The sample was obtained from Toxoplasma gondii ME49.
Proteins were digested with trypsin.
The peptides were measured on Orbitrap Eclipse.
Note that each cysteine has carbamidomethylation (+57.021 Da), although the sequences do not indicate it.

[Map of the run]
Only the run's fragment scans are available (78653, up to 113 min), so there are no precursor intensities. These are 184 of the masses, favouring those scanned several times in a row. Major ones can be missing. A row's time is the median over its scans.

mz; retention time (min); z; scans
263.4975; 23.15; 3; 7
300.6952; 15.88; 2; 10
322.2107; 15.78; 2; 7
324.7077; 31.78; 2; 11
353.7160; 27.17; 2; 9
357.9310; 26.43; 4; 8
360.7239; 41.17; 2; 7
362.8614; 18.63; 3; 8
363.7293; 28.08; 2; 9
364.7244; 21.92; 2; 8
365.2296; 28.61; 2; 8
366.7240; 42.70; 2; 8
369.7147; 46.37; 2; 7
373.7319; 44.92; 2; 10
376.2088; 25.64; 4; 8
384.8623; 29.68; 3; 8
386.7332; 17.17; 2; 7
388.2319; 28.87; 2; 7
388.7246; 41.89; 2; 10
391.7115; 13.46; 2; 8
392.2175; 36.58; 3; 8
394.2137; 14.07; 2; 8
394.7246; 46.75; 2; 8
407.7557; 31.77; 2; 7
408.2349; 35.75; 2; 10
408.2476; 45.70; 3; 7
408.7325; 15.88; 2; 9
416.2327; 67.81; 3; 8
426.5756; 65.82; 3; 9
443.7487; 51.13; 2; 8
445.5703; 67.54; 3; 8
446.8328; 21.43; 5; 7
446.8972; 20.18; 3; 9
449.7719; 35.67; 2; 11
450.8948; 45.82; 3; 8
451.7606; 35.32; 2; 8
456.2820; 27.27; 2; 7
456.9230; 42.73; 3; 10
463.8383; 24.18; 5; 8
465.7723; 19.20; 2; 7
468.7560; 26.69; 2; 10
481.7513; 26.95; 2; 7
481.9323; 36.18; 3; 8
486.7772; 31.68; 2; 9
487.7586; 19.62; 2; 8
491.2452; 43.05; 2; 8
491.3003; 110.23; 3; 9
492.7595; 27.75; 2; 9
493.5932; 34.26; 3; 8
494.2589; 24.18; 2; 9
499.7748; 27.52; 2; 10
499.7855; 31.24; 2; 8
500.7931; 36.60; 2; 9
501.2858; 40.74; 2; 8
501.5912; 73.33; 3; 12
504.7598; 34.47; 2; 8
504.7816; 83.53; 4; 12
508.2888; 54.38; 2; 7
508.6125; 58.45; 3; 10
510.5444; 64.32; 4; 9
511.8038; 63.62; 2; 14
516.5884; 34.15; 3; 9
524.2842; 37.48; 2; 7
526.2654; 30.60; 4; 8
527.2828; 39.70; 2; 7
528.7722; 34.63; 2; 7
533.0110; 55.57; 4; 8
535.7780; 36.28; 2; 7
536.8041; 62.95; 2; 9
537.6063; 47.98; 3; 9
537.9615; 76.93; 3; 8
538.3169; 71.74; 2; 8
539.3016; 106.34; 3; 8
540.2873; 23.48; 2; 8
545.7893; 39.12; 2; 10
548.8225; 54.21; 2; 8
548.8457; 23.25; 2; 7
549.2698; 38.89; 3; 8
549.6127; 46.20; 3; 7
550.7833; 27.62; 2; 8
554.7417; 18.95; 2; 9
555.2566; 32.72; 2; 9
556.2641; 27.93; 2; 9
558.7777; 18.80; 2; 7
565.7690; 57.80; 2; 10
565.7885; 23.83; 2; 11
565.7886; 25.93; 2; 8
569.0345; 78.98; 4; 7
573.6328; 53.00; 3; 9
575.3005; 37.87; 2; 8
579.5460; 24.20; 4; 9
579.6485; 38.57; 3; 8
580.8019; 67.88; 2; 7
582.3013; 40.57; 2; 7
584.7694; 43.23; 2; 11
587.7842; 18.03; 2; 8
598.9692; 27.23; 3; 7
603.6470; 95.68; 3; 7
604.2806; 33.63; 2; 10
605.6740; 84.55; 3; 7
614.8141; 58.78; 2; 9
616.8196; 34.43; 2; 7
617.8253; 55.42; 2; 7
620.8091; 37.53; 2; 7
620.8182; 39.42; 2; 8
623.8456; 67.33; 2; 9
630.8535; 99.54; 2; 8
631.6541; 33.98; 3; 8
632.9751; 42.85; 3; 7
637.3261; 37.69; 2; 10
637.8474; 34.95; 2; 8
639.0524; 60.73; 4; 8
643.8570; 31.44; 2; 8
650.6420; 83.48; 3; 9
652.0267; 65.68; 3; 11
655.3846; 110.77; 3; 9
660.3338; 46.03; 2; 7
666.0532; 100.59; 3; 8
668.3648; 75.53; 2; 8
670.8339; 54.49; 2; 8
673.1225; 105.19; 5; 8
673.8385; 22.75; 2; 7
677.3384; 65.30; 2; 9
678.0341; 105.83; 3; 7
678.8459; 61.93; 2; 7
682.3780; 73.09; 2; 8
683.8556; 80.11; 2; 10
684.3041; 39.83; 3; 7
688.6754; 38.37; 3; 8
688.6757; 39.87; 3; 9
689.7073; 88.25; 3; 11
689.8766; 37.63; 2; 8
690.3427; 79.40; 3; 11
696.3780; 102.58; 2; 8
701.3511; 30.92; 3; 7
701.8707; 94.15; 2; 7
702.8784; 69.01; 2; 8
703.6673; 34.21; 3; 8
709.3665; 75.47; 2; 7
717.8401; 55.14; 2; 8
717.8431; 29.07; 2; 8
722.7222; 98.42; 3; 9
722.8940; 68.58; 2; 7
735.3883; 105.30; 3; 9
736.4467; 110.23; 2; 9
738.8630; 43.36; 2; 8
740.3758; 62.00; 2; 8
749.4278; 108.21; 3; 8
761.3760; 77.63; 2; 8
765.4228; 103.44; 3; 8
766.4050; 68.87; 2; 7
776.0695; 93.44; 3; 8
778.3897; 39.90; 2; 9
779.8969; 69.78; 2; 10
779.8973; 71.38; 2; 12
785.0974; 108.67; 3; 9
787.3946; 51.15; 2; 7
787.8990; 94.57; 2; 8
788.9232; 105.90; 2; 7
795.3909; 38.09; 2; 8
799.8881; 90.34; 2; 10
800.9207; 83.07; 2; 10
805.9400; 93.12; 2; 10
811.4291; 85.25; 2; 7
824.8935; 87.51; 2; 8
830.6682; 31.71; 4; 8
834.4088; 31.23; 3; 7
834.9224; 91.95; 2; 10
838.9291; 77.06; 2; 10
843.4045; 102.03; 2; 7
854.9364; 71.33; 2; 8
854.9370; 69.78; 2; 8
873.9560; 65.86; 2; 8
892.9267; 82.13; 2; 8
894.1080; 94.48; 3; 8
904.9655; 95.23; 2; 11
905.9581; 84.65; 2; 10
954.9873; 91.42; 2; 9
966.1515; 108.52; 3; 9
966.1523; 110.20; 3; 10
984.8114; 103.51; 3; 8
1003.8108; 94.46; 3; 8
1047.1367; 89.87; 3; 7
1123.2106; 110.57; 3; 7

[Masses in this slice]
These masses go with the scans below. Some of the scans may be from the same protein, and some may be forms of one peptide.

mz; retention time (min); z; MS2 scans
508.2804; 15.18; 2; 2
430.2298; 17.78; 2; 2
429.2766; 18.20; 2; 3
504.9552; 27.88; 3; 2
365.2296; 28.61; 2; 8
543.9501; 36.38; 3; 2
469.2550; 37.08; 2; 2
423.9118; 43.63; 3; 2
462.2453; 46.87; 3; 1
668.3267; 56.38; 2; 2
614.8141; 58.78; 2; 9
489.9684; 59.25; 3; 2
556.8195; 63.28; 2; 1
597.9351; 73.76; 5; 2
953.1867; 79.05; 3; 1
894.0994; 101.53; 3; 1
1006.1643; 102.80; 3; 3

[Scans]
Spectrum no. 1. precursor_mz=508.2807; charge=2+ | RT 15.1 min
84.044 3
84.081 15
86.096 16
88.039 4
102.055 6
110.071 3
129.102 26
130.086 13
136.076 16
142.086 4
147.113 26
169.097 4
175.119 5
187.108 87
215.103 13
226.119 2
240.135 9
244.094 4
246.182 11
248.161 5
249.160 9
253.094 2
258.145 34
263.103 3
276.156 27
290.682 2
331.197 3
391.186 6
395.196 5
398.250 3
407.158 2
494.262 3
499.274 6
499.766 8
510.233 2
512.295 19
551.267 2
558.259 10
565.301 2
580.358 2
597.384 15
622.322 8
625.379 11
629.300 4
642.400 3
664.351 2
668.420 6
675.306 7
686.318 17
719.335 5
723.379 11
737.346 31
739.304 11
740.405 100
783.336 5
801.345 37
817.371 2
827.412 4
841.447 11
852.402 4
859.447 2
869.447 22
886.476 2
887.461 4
Peak assignments:
  84.04 imm E-H2O
  84.08 imm K-NH3
  86.10 imm L/I
  88.04 imm D
  102.06 imm E
  129.10 y1-H2O
  130.09 y1-NH3
  147.11 y1
  258.15 y2-H2O
  276.16 y2
  391.19 y3
  398.25 b4
  499.27 precursor-H2O++
  499.77 precursor-NH3++
  512.30 b5
  597.38 a6
  625.38 b6
  723.38 b7-NH3
  740.41 b7
  841.45 y8-H2O
  859.45 y8
  869.45 b8
Proposed sequence: RLGANIDEK - 0.99

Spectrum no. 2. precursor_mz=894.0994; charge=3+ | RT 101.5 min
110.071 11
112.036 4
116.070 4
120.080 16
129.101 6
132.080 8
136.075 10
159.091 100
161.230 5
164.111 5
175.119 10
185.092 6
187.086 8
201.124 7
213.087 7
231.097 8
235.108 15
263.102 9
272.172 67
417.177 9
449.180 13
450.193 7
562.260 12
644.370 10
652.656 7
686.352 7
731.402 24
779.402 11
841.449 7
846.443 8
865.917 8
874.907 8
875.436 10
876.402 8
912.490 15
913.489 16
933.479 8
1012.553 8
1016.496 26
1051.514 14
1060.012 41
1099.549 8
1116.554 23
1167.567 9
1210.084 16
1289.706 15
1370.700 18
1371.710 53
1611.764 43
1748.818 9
Peak assignments:
  110.07 imm H
  120.08 imm F
  159.09 imm W
  175.12 y1
  185.09 internal SP
  201.12 internal LS
  235.11 a2
  263.10 b2
  449.18 b3
  562.26 b4
  644.37 y6
  731.40 y7
  846.44 y8
  865.92 y16-H2O++
  874.91 y16++
  933.48 y9
  1016.50 y19++
  1051.51 b9-H2O
  1060.01 y20++
  1116.55 y21++
  1167.57 y11
  1611.76 y15
  1748.82 y16
Proposed sequence: DFWLSPSVHPEFAFSSDSPATSIR - 0.99
Probably co-isolated: TEWPDFVAQIVNDPR/2 at m/z 893.94, with b2 231.10, y2 272.17, b3 417.18, y7 841.45, y8 912.49, y12 1370.70

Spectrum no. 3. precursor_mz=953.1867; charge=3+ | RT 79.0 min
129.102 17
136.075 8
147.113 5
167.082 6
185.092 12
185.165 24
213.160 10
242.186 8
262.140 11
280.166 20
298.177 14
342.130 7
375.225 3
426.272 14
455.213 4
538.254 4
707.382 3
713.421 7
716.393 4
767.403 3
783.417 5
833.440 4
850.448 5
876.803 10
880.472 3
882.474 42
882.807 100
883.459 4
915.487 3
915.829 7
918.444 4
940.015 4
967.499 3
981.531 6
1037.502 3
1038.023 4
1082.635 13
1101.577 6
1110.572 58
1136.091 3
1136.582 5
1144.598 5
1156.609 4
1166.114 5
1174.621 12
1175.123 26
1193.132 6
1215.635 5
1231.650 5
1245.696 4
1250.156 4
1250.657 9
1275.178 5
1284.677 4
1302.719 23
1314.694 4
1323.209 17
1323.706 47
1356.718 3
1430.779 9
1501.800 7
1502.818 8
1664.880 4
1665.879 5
Peak assignments:
  129.10 y1-H2O
  136.08 imm Y
  147.11 y1
  185.17 a2
  213.16 b2
  262.14 y2
  280.17 internal PSI-H2O
  298.18 internal PSI
  342.13 internal PED
  375.23 y3
  426.27 internal PSIK
  455.21 internal PEDL
  707.38 y13-NH3++
  713.42 y6
  882.47 y24+++
  882.81 y24+++ isotope
  883.46 y16++
  940.02 y17++
  1082.64 y10
  1101.58 y20-H2O++
  1110.57 y20++
  1166.11 y21-NH3++
  1174.62 y21++
  1175.12 y21++ isotope
  1245.70 y11
  1302.72 y12
  1314.69 y24-NH3++
  1323.21 y24++
  1323.71 y24++ isotope
  1430.78 y13
  1501.80 y14
  1664.88 y15
  1665.88 y15 isotope
Proposed sequence: IVPSIKPEDLTYAQGYGGVRPQLIDK - 0.99

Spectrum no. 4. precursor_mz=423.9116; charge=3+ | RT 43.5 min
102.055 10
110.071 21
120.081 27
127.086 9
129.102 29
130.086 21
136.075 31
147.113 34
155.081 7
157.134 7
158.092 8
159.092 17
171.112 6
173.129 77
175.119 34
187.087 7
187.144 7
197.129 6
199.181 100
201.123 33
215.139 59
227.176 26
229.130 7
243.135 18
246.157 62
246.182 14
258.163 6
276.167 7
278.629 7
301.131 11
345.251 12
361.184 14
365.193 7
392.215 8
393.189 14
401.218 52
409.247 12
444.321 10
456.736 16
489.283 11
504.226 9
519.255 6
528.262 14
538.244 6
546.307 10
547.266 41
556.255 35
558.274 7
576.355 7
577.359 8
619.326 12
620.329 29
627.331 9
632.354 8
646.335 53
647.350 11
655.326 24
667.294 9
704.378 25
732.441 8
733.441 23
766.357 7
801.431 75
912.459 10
Peak assignments:
  102.06 imm E
  110.07 imm H
  129.10 y1-H2O
  130.09 y1-NH3
  136.08 imm Y
  147.11 y1
  199.18 a2
  227.18 b2
  246.18 y2
  393.19 internal PGTH
  401.22 y7++
  409.25 y3
  456.74 y8-H2O++
  546.31 y4
  556.26 internal PGTHY
  647.35 y5
  655.33 internal PGTHYV
  704.38 y6
  801.43 y7
  912.46 y8-H2O
Proposed sequence: LILEPGTHYVK - 0.99

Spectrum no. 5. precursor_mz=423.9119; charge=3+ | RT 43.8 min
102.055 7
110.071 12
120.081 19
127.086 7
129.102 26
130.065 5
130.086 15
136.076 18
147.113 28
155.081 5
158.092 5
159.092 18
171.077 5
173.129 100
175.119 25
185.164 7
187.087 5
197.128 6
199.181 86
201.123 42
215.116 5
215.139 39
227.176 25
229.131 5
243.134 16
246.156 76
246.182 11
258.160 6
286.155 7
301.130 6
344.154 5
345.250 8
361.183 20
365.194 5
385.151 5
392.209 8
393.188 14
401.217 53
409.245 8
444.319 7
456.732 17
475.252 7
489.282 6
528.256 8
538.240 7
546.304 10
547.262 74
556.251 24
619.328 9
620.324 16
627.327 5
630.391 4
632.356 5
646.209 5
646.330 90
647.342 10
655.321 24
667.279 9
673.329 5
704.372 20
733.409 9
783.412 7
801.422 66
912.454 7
Same precursor as scan 4 and at about the same time. Shared peaks include scan 4's b2, y1, y2, y3, y4, y6, y7 and y7++.
Peak assignments:
  102.06 imm E
  110.07 imm H
  129.10 y1-H2O
  130.09 y1-NH3
  136.08 imm Y
  147.11 y1
  199.18 a2
  227.18 b2
  246.18 y2
  392.21 y7-H2O++
  393.19 internal PGTH
  401.22 y7++
  409.25 y3
  456.73 y8-H2O++
  546.30 y4
  556.25 internal PGTHY
  655.32 internal PGTHYV
  704.37 y6
  783.41 y7-H2O
  801.42 y7
  912.45 y8-H2O
Proposed sequence: LILEPGTHYVK - 0.99

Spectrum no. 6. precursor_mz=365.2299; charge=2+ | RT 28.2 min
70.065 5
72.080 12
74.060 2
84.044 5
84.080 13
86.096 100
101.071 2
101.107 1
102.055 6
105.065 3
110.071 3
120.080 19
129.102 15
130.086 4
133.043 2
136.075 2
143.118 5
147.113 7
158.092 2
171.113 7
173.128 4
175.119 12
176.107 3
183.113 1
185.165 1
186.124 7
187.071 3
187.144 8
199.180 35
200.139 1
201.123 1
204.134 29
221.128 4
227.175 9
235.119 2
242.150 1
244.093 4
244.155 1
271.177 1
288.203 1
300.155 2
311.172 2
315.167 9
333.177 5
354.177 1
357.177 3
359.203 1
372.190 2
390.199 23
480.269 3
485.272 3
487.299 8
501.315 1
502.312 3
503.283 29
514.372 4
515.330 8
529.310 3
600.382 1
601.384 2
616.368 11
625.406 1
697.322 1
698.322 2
Peak assignments:
  84.04 imm E-H2O
  84.08 imm K-NH3
  86.10 imm L/I
  101.11 imm K
  102.06 imm E
  129.10 y1-H2O
  130.09 y1-NH3
  143.12 internal LG-CO
  147.11 y1
  171.11 internal LG
  186.12 y2-H2O
  187.07 internal GE
  199.18 a2
  204.13 y2
  227.18 b2
  244.09 internal GEG
  300.16 internal LGE
  315.17 y3-H2O
  333.18 y3
  357.18 internal LGEG
  372.19 y4-H2O
  390.20 y4
  485.27 y5-H2O
  503.28 y5
  616.37 y6
Proposed sequence: LLLGEGK - 0.99

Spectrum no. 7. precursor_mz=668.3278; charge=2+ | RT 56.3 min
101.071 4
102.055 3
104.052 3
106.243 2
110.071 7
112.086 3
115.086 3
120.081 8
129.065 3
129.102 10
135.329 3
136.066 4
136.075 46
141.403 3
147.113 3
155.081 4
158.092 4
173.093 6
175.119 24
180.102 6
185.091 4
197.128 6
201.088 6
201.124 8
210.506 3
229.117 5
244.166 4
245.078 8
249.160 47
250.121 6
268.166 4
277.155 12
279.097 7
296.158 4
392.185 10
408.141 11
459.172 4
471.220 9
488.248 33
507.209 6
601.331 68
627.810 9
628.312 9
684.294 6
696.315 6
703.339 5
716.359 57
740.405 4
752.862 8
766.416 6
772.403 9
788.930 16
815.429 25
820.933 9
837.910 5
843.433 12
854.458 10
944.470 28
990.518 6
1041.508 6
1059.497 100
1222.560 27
Peak assignments:
  102.06 imm E
  112.09 imm R-NH3
  136.08 imm Y
  158.09 y1-NH3
  175.12 y1
  185.09 internal PS
  201.12 internal EV-CO
  229.12 internal EV
  245.08 internal DE
  249.16 a2
  277.16 b2
  279.10 internal YD
  392.19 b3
  408.14 internal YDE
  459.17 internal DEVD
  471.22 y4-NH3
  488.25 y4
  507.21 internal YDEV
  601.33 y5
  716.36 y6
  815.43 y7
  944.47 y8
  1059.50 y9
  1222.56 y10
Proposed sequence: IYDEVDLPSER - 0.99

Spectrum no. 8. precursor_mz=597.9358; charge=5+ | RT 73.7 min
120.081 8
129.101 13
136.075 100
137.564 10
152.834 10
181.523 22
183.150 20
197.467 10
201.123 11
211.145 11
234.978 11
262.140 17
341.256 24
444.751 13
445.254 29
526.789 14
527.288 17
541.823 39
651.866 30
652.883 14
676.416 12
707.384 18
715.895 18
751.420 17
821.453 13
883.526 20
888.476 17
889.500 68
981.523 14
Peak assignments:
  129.10 y1-H2O
  136.08 imm Y
  201.12 internal SI
  211.15 b4-NH3++
  262.14 y2
  341.26 b3
  541.82 y10++
  651.87 y12++
  652.88 b12-NH3++
  707.38 y13-NH3++
  715.90 y13++
  751.42 y14++
Proposed sequence: KIVPSIKPEDLTYAQGYGGVRPQLIDK - 0.60

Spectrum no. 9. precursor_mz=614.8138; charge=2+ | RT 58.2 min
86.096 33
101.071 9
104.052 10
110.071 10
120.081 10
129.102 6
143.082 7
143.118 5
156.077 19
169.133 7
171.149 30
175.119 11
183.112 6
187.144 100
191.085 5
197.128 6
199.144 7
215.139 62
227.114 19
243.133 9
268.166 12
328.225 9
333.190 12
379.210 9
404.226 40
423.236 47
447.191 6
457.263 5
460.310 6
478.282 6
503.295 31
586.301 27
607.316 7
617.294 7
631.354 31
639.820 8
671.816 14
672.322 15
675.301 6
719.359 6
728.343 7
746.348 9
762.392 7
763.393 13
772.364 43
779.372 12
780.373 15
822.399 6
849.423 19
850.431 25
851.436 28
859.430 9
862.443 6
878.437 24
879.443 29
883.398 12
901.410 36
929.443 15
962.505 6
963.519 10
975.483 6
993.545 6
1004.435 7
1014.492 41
Peak assignments:
  86.10 imm L/I
  110.07 imm H
  156.08 y1
  187.14 a2
  197.13 b2-H2O
  215.14 b2
  227.11 y2
  243.13 internal LE
  268.17 internal PVA
  328.23 b3
  423.24 y4
  447.19 internal GEYP
  457.26 b4
  586.30 y5
  772.36 y7
  883.40 y8-H2O
  901.41 y8
  1014.49 y9
Proposed sequence: TLLEGEYPVAH - 0.99

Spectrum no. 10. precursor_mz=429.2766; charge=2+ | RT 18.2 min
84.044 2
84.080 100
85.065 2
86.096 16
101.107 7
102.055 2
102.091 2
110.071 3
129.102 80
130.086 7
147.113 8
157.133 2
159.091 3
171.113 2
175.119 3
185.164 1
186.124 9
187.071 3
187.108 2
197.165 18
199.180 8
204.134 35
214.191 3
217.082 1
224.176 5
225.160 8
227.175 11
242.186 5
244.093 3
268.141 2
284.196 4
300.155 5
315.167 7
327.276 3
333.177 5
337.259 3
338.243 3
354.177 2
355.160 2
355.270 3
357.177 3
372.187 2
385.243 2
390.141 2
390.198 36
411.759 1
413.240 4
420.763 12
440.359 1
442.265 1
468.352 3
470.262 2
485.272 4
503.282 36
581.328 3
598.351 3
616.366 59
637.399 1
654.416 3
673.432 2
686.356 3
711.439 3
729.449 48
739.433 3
Compared with scan 6, this peptide measures about 128.09 Da heavier. Shared peaks include scan 6's y1, y2, y3, y4, y5 and y6. Moved by the same mass: scan 6's b2 to 355.27 (b3 here).
Peak assignments:
  84.04 imm E-H2O
  84.08 imm K-NH3
  86.10 imm L/I
  101.11 a1
  102.06 imm E
  129.10 y1-H2O
  130.09 y1-NH3
  147.11 y1
  171.11 internal LG
  186.12 y2-H2O
  187.07 internal GE
  187.11 y2-NH3
  199.18 internal LL-CO
  204.13 y2
  214.19 a2
  224.18 b2-H2O
  225.16 b2-NH3
  227.18 internal LL
  242.19 b2
  244.09 internal GEG
  284.20 internal LLG
  300.16 internal LGE
  315.17 y3-H2O
  327.28 a3
  333.18 y3
  337.26 b3-H2O
  338.24 b3-NH3
  355.27 b3
  357.18 internal LGEG
  372.19 y4-H2O
  390.20 y4
  413.24 internal LLGE
  420.76 precursor-NH3++
  440.36 a4
  468.35 b4
  485.27 y5-H2O
  503.28 y5
  598.35 y6-H2O
  616.37 y6
  654.42 b6
  711.44 b7
  729.45 y7
Proposed sequence: KLLLGEGK - 0.99

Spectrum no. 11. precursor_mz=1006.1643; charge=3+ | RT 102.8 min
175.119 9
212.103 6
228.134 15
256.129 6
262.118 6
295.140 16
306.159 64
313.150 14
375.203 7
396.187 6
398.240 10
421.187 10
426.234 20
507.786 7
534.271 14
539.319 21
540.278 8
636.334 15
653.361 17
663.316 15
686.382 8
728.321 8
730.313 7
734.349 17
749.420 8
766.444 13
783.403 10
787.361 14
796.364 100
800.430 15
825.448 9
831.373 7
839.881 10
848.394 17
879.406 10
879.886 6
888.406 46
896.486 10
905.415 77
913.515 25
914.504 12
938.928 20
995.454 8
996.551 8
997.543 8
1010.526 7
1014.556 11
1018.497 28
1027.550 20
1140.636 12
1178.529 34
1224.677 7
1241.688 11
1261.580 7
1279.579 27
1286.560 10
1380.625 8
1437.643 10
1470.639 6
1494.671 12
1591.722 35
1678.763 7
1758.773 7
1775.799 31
Peak assignments:
  175.12 y1
  212.10 internal NP
  228.13 b2
  256.13 internal PGT
  262.12 internal FN
  306.16 y2
  313.15 internal PGTG
  375.20 internal IFN
  396.19 internal PSPGG
  421.19 y3
  426.23 internal NITP
  534.27 y4
  539.32 internal PGTGII
  540.28 b6
  636.33 b7-NH3
  653.36 b7
  663.32 y5
  734.35 y6
  749.42 b8-NH3
  766.44 b8
  787.36 y15-H2O++
  796.36 y15++
  831.37 y7-NH3
  839.88 y16++
  848.39 y7
  879.41 y17-H2O++
  879.89 y17-NH3++
  888.41 y17++
  896.49 b9-NH3
  905.42 y8
  913.52 b9
  938.93 y18++
  1010.53 b10-NH3
  1018.50 y9
  1027.55 b10
  1140.64 b11
  1178.53 y10
  1241.69 b12
  1279.58 y11
  1380.63 y12
  1437.64 y13
  1494.67 y14
  1591.72 y15
  1678.76 y16
  1758.77 y17-NH3
  1775.80 y17
Proposed sequence: INPGTGIIFNITPSPGGTTCLGNAELDMR - 0.99

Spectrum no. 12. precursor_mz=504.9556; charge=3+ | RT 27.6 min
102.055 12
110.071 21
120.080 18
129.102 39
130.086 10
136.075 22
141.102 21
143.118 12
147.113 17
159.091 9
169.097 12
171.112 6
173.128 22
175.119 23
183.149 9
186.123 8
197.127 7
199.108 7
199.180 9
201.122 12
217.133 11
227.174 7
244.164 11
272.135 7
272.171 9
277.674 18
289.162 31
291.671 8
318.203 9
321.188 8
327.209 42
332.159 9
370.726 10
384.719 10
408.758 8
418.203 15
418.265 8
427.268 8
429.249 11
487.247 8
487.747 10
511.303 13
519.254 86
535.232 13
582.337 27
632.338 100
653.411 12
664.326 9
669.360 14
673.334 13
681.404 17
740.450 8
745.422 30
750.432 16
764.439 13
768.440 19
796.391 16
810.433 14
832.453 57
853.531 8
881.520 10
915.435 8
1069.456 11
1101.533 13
Peak assignments:
  102.06 imm E
  143.12 internal AV-CO
  171.11 internal AV
  173.13 internal SI-CO
  175.12 y1
  199.18 internal IL-CO
  201.12 internal SI
  227.17 internal IL
  272.14 y2-NH3
  289.16 y2
  291.67 b5++
  384.72 b7++
  418.20 y3
  511.30 b4
  519.25 y4
  582.34 b5
  632.34 y5
  653.41 a6
  681.40 b6
  745.42 y6
  750.43 b7-H2O
  768.44 b7
  832.45 y7
  853.53 a8
  881.52 b8
Proposed sequence: RKPEAVSILTENR - 0.99

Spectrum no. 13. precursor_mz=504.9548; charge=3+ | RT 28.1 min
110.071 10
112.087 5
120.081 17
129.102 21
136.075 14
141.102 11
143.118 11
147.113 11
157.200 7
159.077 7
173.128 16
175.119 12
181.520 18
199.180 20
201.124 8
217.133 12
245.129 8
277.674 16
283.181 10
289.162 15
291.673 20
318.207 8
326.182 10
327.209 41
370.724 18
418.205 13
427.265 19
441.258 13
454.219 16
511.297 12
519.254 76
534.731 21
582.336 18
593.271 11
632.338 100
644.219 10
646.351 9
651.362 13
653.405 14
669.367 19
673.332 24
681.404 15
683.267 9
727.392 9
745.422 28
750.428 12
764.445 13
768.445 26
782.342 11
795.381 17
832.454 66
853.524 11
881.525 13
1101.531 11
Same precursor as scan 12 and at about the same time. Shared peaks include that scan's b8, y1, y2, y3, y4, y5, y6 and y7.
Peak assignments:
  112.09 imm R-NH3
  173.13 internal SI-CO
  175.12 y1
  201.12 internal SI
  289.16 y2
  291.67 b5++
  418.21 y3
  441.26 b8++
  511.30 b4
  519.25 y4
  582.34 b5
  632.34 y5
  681.40 b6
  745.42 y6
  750.43 b7-H2O
  768.45 b7
  832.45 y7
  853.52 a8
  881.53 b8
Proposed sequence: RKPEAVSILTENR - 0.99

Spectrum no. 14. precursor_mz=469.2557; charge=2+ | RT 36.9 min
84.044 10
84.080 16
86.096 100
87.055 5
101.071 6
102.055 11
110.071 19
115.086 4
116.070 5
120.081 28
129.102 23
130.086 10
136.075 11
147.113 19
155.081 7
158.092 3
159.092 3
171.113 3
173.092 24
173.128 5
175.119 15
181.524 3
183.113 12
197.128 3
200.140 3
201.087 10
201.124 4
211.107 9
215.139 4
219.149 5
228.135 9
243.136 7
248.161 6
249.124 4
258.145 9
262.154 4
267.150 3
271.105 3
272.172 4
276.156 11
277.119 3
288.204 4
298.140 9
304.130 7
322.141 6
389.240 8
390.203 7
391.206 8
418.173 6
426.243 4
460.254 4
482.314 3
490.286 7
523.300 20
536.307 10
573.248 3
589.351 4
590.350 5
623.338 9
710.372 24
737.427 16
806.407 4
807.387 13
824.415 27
Peak assignments:
  84.04 imm E-H2O
  84.08 imm K-NH3
  86.10 imm L/I
  87.06 imm N
  102.06 imm E
  120.08 imm F
  129.10 y1-H2O
  130.09 y1-NH3
  147.11 y1
  200.14 a2
  211.11 b2-NH3
  215.14 internal LE-CO
  228.14 b2
  243.14 internal LE
  258.15 y2-H2O
  276.16 y2
  298.14 b3-NH3
  304.13 internal SSF-H2O
  322.14 internal SSF
  389.24 y3
  390.20 internal FLE
  460.25 precursor-H2O++
  536.31 y4
  623.34 y5
  710.37 y6
  806.41 y7-H2O
  807.39 y7-NH3
  824.42 y7
Proposed sequence: LNSSFLEK - 0.99

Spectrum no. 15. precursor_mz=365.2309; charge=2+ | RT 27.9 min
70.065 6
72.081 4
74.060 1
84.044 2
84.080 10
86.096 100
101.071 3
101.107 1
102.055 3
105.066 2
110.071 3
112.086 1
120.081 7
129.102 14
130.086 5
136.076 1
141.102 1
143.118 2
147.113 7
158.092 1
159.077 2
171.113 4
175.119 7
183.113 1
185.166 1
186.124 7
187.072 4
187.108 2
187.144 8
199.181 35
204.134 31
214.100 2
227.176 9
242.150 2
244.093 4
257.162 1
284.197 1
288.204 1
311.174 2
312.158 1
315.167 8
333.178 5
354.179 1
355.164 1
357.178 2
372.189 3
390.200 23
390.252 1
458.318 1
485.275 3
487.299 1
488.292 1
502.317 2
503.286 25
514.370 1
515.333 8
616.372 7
Same precursor as scan 6 and at about the same time. Recurring here: scan 6's b2, y1, y2, y3, y4, y5 and y6.
Peak assignments:
  84.04 imm E-H2O
  84.08 imm K-NH3
  86.10 imm L/I
  101.11 imm K
  102.06 imm E
  129.10 y1-H2O
  130.09 y1-NH3
  143.12 internal LG-CO
  147.11 y1
  159.08 internal GE-CO
  171.11 internal LG
  186.12 y2-H2O
  187.07 internal GE
  187.11 y2-NH3
  199.18 a2
  204.13 y2
  227.18 b2
  244.09 internal GEG
  284.20 internal LLG
  315.17 y3-H2O
  333.18 y3
  357.18 internal LGEG
  372.19 y4-H2O
  390.20 y4
  485.28 y5-H2O
  503.29 y5
  616.37 y6
Proposed sequence: LLLGEGK - 0.99

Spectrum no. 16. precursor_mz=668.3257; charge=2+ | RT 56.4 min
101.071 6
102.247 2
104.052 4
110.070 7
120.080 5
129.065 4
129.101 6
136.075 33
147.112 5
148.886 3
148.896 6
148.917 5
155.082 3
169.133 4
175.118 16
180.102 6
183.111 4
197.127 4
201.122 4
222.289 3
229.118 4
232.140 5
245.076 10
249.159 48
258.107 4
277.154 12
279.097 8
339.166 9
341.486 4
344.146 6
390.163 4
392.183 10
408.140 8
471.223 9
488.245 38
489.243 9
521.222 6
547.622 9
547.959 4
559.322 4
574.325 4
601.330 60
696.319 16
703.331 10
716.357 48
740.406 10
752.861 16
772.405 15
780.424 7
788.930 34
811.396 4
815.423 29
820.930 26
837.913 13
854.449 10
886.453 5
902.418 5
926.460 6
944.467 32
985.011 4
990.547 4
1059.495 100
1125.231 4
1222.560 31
The same precursor as scan 7 and at about the same time. The peaks in common include that scan's y1, y4, y5, y6, y7, y8, y9 and y10.
Peak assignments:
  136.08 imm Y
  175.12 y1
  201.12 internal EV-CO
  229.12 internal EV
  245.08 internal DE
  249.16 a2
  277.15 b2
  279.10 internal YD
  344.15 internal DEV
  392.18 b3
  408.14 internal YDE
  471.22 y4-NH3
  488.25 y4
  521.22 b4
  601.33 y5
  716.36 y6
  815.42 y7
  926.46 y8-H2O
  944.47 y8
  1059.50 y9
  1222.56 y10
Proposed sequence: IYDEVDLPSER - 0.99

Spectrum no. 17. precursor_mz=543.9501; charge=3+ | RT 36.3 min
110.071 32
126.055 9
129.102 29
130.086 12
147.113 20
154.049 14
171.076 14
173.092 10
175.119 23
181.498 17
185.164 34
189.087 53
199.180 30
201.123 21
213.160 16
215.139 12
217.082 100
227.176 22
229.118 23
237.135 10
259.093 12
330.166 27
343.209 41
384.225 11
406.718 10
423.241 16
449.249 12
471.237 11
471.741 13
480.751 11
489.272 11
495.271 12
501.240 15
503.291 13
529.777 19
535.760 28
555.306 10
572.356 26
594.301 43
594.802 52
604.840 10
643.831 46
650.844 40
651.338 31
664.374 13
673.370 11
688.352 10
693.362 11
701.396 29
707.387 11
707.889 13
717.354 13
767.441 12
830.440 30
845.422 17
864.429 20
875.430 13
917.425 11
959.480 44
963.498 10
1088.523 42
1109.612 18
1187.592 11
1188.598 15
Peak assignments:
  175.12 y1
  185.16 internal LV-CO
  189.09 a2
  199.18 internal LL-CO
  201.12 internal VE-CO
  213.16 internal LV
  217.08 b2
  227.18 internal LL
  229.12 internal VE
  259.09 internal EE
  330.17 b3
  343.21 y3
  406.72 y7-H2O++
  471.24 y8-H2O++
  535.76 y9-H2O++
  572.36 y5
  594.30 y10++
  594.80 y10++ isotope
  650.84 y11++
  701.40 y6
  707.39 y12++
  707.89 y12++ isotope
  830.44 y7
  959.48 y8
  1088.52 y9
  1187.59 y10
  1188.60 y10 isotope
Proposed sequence: SELLVEEEETKPAR - 0.99

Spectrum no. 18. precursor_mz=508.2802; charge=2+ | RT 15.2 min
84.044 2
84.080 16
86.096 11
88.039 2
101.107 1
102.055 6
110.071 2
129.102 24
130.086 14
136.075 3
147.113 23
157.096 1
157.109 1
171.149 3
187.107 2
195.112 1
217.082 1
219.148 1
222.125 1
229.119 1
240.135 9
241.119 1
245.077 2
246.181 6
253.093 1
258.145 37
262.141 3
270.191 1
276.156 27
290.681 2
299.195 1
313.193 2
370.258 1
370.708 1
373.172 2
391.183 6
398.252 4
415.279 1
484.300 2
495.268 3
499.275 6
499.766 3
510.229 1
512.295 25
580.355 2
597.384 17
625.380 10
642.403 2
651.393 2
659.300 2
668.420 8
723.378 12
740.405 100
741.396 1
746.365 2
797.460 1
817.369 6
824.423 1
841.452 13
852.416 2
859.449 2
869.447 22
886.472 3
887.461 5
The same precursor as scan 1 and at about the same time. Recurring here: that scan's b5, b6, b7, b8, y1, y2, y3 and y8.
Peak assignments:
  84.04 imm E-H2O
  84.08 imm K-NH3
  86.10 imm L/I
  88.04 imm D
  101.11 imm K
  102.06 imm E
  129.10 y1-H2O
  130.09 y1-NH3
  147.11 y1
  217.08 internal DE-CO
  229.12 internal ID
  245.08 internal DE
  258.15 y2-H2O
  270.19 b2
  276.16 y2
  313.19 b6++
  370.26 a4
  370.71 b7++
  373.17 y3-H2O
  391.18 y3
  398.25 b4
  484.30 a5
  495.27 b5-NH3
  499.28 precursor-H2O++
  499.77 precursor-NH3++
  512.30 b5
  597.38 a6
  625.38 b6
  723.38 b7-NH3
  740.41 b7
  746.37 y7
  841.45 a8
  852.42 b8-NH3
  859.45 y8
  869.45 b8
Proposed sequence: RLGANIDEK - 0.99

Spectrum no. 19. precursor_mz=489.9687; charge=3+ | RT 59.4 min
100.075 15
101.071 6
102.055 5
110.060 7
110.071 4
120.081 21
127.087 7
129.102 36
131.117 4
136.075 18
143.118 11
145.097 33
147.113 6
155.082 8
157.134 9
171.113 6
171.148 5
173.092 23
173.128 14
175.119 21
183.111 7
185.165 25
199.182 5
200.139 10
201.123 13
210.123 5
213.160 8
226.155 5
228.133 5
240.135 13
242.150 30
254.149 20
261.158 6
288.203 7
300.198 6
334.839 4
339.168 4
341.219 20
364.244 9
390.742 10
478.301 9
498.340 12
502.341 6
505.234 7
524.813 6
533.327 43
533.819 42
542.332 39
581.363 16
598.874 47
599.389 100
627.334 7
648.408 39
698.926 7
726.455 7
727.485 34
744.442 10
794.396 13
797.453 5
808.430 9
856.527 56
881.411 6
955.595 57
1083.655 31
Peak assignments:
  101.07 imm Q
  102.06 imm E
  145.10 a2
  155.08 b2-H2O
  173.09 b2
  173.13 internal TV-CO
  175.12 y1
  183.11 internal TV-H2O
  185.17 internal VI-CO
  200.14 internal QV-CO
  201.12 internal TV
  213.16 internal VI
  226.16 internal KP
  228.13 internal QV
  242.15 internal IQ
  254.15 b3-H2O
  288.20 y2
  300.20 y5++
  341.22 internal VIQ
  364.24 y6++
  478.30 y8++
  502.34 y4
  533.33 y9-H2O++
  533.82 y9-NH3++
  542.33 y9++
  598.87 y10++
  599.39 y5
  648.41 y11++
  698.93 y12++
  727.49 y6
  856.53 y7
  955.60 y8
  1083.66 y9
Proposed sequence: ATVIQVEKPTLLR - 0.99

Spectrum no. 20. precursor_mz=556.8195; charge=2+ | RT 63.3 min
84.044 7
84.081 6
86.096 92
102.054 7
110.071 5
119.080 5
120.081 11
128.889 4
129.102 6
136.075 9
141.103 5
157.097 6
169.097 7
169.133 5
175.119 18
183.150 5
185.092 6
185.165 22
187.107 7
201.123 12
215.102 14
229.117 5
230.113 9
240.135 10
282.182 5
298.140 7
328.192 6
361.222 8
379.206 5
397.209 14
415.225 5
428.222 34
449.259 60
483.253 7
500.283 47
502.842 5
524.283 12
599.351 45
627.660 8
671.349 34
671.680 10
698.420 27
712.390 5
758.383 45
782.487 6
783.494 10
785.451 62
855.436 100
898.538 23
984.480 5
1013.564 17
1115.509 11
Peak assignments:
  84.04 imm E-H2O
  86.10 imm L/I
  102.05 imm E
  175.12 y1
  187.11 a2
  201.12 internal LS
  215.10 b2
  229.12 internal DL
  328.19 b3
  397.21 b4-H2O
  415.23 b4
  483.25 y4-NH3
  500.28 y4
  599.35 y5
  698.42 y6
  785.45 y7
  898.54 y8
  1013.56 y9
Proposed sequence: VDLSVVPVER - 0.99

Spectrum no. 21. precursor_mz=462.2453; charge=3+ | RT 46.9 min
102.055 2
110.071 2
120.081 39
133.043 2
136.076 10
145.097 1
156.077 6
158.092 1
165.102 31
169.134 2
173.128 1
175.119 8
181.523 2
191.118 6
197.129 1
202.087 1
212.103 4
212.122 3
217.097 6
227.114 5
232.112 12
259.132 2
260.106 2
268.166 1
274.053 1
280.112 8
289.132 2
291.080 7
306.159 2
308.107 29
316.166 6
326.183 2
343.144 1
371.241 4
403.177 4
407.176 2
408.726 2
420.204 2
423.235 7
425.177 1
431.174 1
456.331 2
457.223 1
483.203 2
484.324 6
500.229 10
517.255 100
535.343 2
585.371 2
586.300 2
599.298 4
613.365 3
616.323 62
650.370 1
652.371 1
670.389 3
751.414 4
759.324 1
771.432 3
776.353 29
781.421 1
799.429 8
Against scan 9, the neutral mass is about 156.10 Da heavier. Shared peaks include that scan's y1, y2, y4 and y5. Moved by the same mass: that scan's b2 to 371.24 (b3 here), b3 to 484.32 (b4 here), b4 to 613.37 (b5 here).
Peak assignments:
  102.06 imm E
  110.07 imm H
  136.08 imm Y
  156.08 y1
  212.12 y4++
  227.11 y2
  326.18 y3
  371.24 b3
  423.24 y4
  456.33 a4
  484.32 b4
  585.37 a5
  586.30 y5
  613.37 b5
  670.39 b6
  771.43 a7
  781.42 b7-H2O
  799.43 b7
Proposed sequence: RTLLEGEYPVAH - 0.90
Probably co-isolated: FCVPNMR/2 at m/z 462.22, with y1 175.12, y2 306.16, b2 308.11, b3 407.18, y3 420.20, y4 517.26, y5 616.32, y6 776.35

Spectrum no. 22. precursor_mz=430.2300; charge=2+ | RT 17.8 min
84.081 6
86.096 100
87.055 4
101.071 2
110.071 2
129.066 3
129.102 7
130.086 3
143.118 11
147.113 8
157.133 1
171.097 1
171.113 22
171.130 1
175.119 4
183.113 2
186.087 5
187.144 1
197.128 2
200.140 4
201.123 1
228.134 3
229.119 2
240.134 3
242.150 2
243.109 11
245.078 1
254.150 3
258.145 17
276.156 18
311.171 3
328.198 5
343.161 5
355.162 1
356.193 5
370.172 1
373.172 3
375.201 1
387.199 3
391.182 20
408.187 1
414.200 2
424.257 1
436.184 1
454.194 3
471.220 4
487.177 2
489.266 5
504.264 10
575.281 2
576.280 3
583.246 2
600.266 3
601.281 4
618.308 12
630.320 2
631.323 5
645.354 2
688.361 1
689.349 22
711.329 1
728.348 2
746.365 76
Against scan 18, this peptide measures about 156.10 Da lighter. Shared peaks include scan 18's y1, y2, y3 and y7. Moved by the same mass: that scan's b4 to 242.15 (b3 here), b5 to 356.19 (b4 here).
Peak assignments:
  84.08 imm K-NH3
  86.10 imm L/I
  87.06 imm N
  101.07 internal GA-CO
  129.07 internal GA
  129.10 y1-H2O
  130.09 y1-NH3
  143.12 a2
  147.11 y1
  171.11 b2
  186.09 internal AN
  200.14 internal NI-CO
  201.12 internal ID-CO
  228.13 internal NI
  229.12 internal ID
  242.15 b3
  243.11 internal GAN
  245.08 internal DE
  258.15 y2-H2O
  276.16 y2
  328.20 a4
  343.16 internal NID
  356.19 b4
  373.17 y3-H2O
  391.18 y3
  414.20 internal ANID
  504.26 y4
  601.28 y5-NH3
  618.31 y5
  689.35 y6
  746.37 y7
Proposed sequence: LGANIDEK - 0.99

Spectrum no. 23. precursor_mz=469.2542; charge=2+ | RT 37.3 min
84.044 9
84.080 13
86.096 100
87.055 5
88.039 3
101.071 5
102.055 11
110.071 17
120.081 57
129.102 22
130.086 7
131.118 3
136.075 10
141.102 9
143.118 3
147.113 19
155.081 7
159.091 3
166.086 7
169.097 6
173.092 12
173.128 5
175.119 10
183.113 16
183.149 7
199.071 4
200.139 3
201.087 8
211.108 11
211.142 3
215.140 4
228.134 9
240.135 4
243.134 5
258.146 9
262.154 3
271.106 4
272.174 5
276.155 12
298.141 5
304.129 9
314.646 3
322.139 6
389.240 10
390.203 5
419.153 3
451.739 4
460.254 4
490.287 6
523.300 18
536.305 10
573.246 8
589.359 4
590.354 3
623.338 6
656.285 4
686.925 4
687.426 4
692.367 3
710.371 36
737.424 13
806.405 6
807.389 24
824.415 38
Same precursor as scan 14 and at about the same time. Shared peaks include that scan's b2, y1, y2, y3, y4, y5, y6 and y7.
Peak assignments:
  84.04 imm E-H2O
  84.08 imm K-NH3
  86.10 imm L/I
  87.06 imm N
  102.06 imm E
  120.08 imm F
  129.10 y1-H2O
  130.09 y1-NH3
  147.11 y1
  200.14 a2
  211.11 b2-NH3
  215.14 internal LE-CO
  228.13 b2
  243.13 internal LE
  258.15 y2-H2O
  276.16 y2
  298.14 b3-NH3
  304.13 internal SSF-H2O
  322.14 internal SSF
  389.24 y3
  390.20 internal FLE
  536.31 y4
  623.34 y5
  692.37 y6-H2O
  710.37 y6
  806.41 y7-H2O
  807.39 y7-NH3
  824.42 y7
Proposed sequence: LNSSFLEK - 0.99

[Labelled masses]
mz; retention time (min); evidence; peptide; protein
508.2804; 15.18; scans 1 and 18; RLGANIDEK; FAD Malate-dehydrogenase (MDH-FAD) (S8GHC9)
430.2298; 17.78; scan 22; LGANIDEK; FAD Malate-dehydrogenase (MDH-FAD) (S8GHC9)
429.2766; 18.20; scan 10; KLLLGEGK; FAD Malate-dehydrogenase (MDH-FAD) (S8GHC9)
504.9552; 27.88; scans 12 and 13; RKPEAVSILTENR; Transmembrane protein (S8GDY9)
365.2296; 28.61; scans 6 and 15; LLLGEGK; FAD Malate-dehydrogenase (MDH-FAD) (S8GHC9)
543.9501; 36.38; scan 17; SELLVEEEETKPAR; Transmembrane protein (S8GDY9)
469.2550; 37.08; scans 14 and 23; LNSSFLEK; Transmembrane protein (S8GDY9)
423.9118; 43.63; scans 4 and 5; LILEPGTHYVK; Transmembrane protein (S8GDY9)
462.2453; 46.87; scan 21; RTLLEGEYPVAH; FAD Malate-dehydrogenase (MDH-FAD) (S8GHC9)
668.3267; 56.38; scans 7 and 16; IYDEVDLPSER; Transmembrane protein (S8GDY9)
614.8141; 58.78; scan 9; TLLEGEYPVAH; FAD Malate-dehydrogenase (MDH-FAD) (S8GHC9)
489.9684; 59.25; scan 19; ATVIQVEKPTLLR; Transmembrane protein (S8GDY9)
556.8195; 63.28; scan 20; VDLSVVPVER; Transmembrane protein (S8GDY9)
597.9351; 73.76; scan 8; KIVPSIKPEDLTYAQGYGGVRPQLIDK (uncertain); FAD Malate-dehydrogenase (MDH-FAD) (S8GHC9), if the peptide is right
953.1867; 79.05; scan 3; IVPSIKPEDLTYAQGYGGVRPQLIDK; FAD Malate-dehydrogenase (MDH-FAD) (S8GHC9)
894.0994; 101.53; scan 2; DFWLSPSVHPEFAFSSDSPATSIR; Transmembrane protein (S8GDY9)
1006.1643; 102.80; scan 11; INPGTGIIFNITPSPGGTTCLGNAELDMR; FAD Malate-dehydrogenase (MDH-FAD) (S8GHC9)

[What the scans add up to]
- Scans 1, 3, 6, 9, 10, 11, 15, 18, 21 and 22: 8 peptides of FAD Malate-dehydrogenase (MDH-FAD) (TGME49_288500, S8GHC9). These scans cover residues 457-482, 486-522, 527-535 and 539-550 of its 550 residues. Scan 8 may belong here too.
- Scans 2, 4, 5, 7, 12, 13, 14, 16, 17, 19, 20 and 23: 8 peptides of Transmembrane protein (TGME49_204310, S8GDY9). These scans cover residues 326-335, 1012-1035, 1061-1073, 1092-1102, 1211-1223, 1371-1378, 1432-1442 and 2060-2073 of its 2209 residues.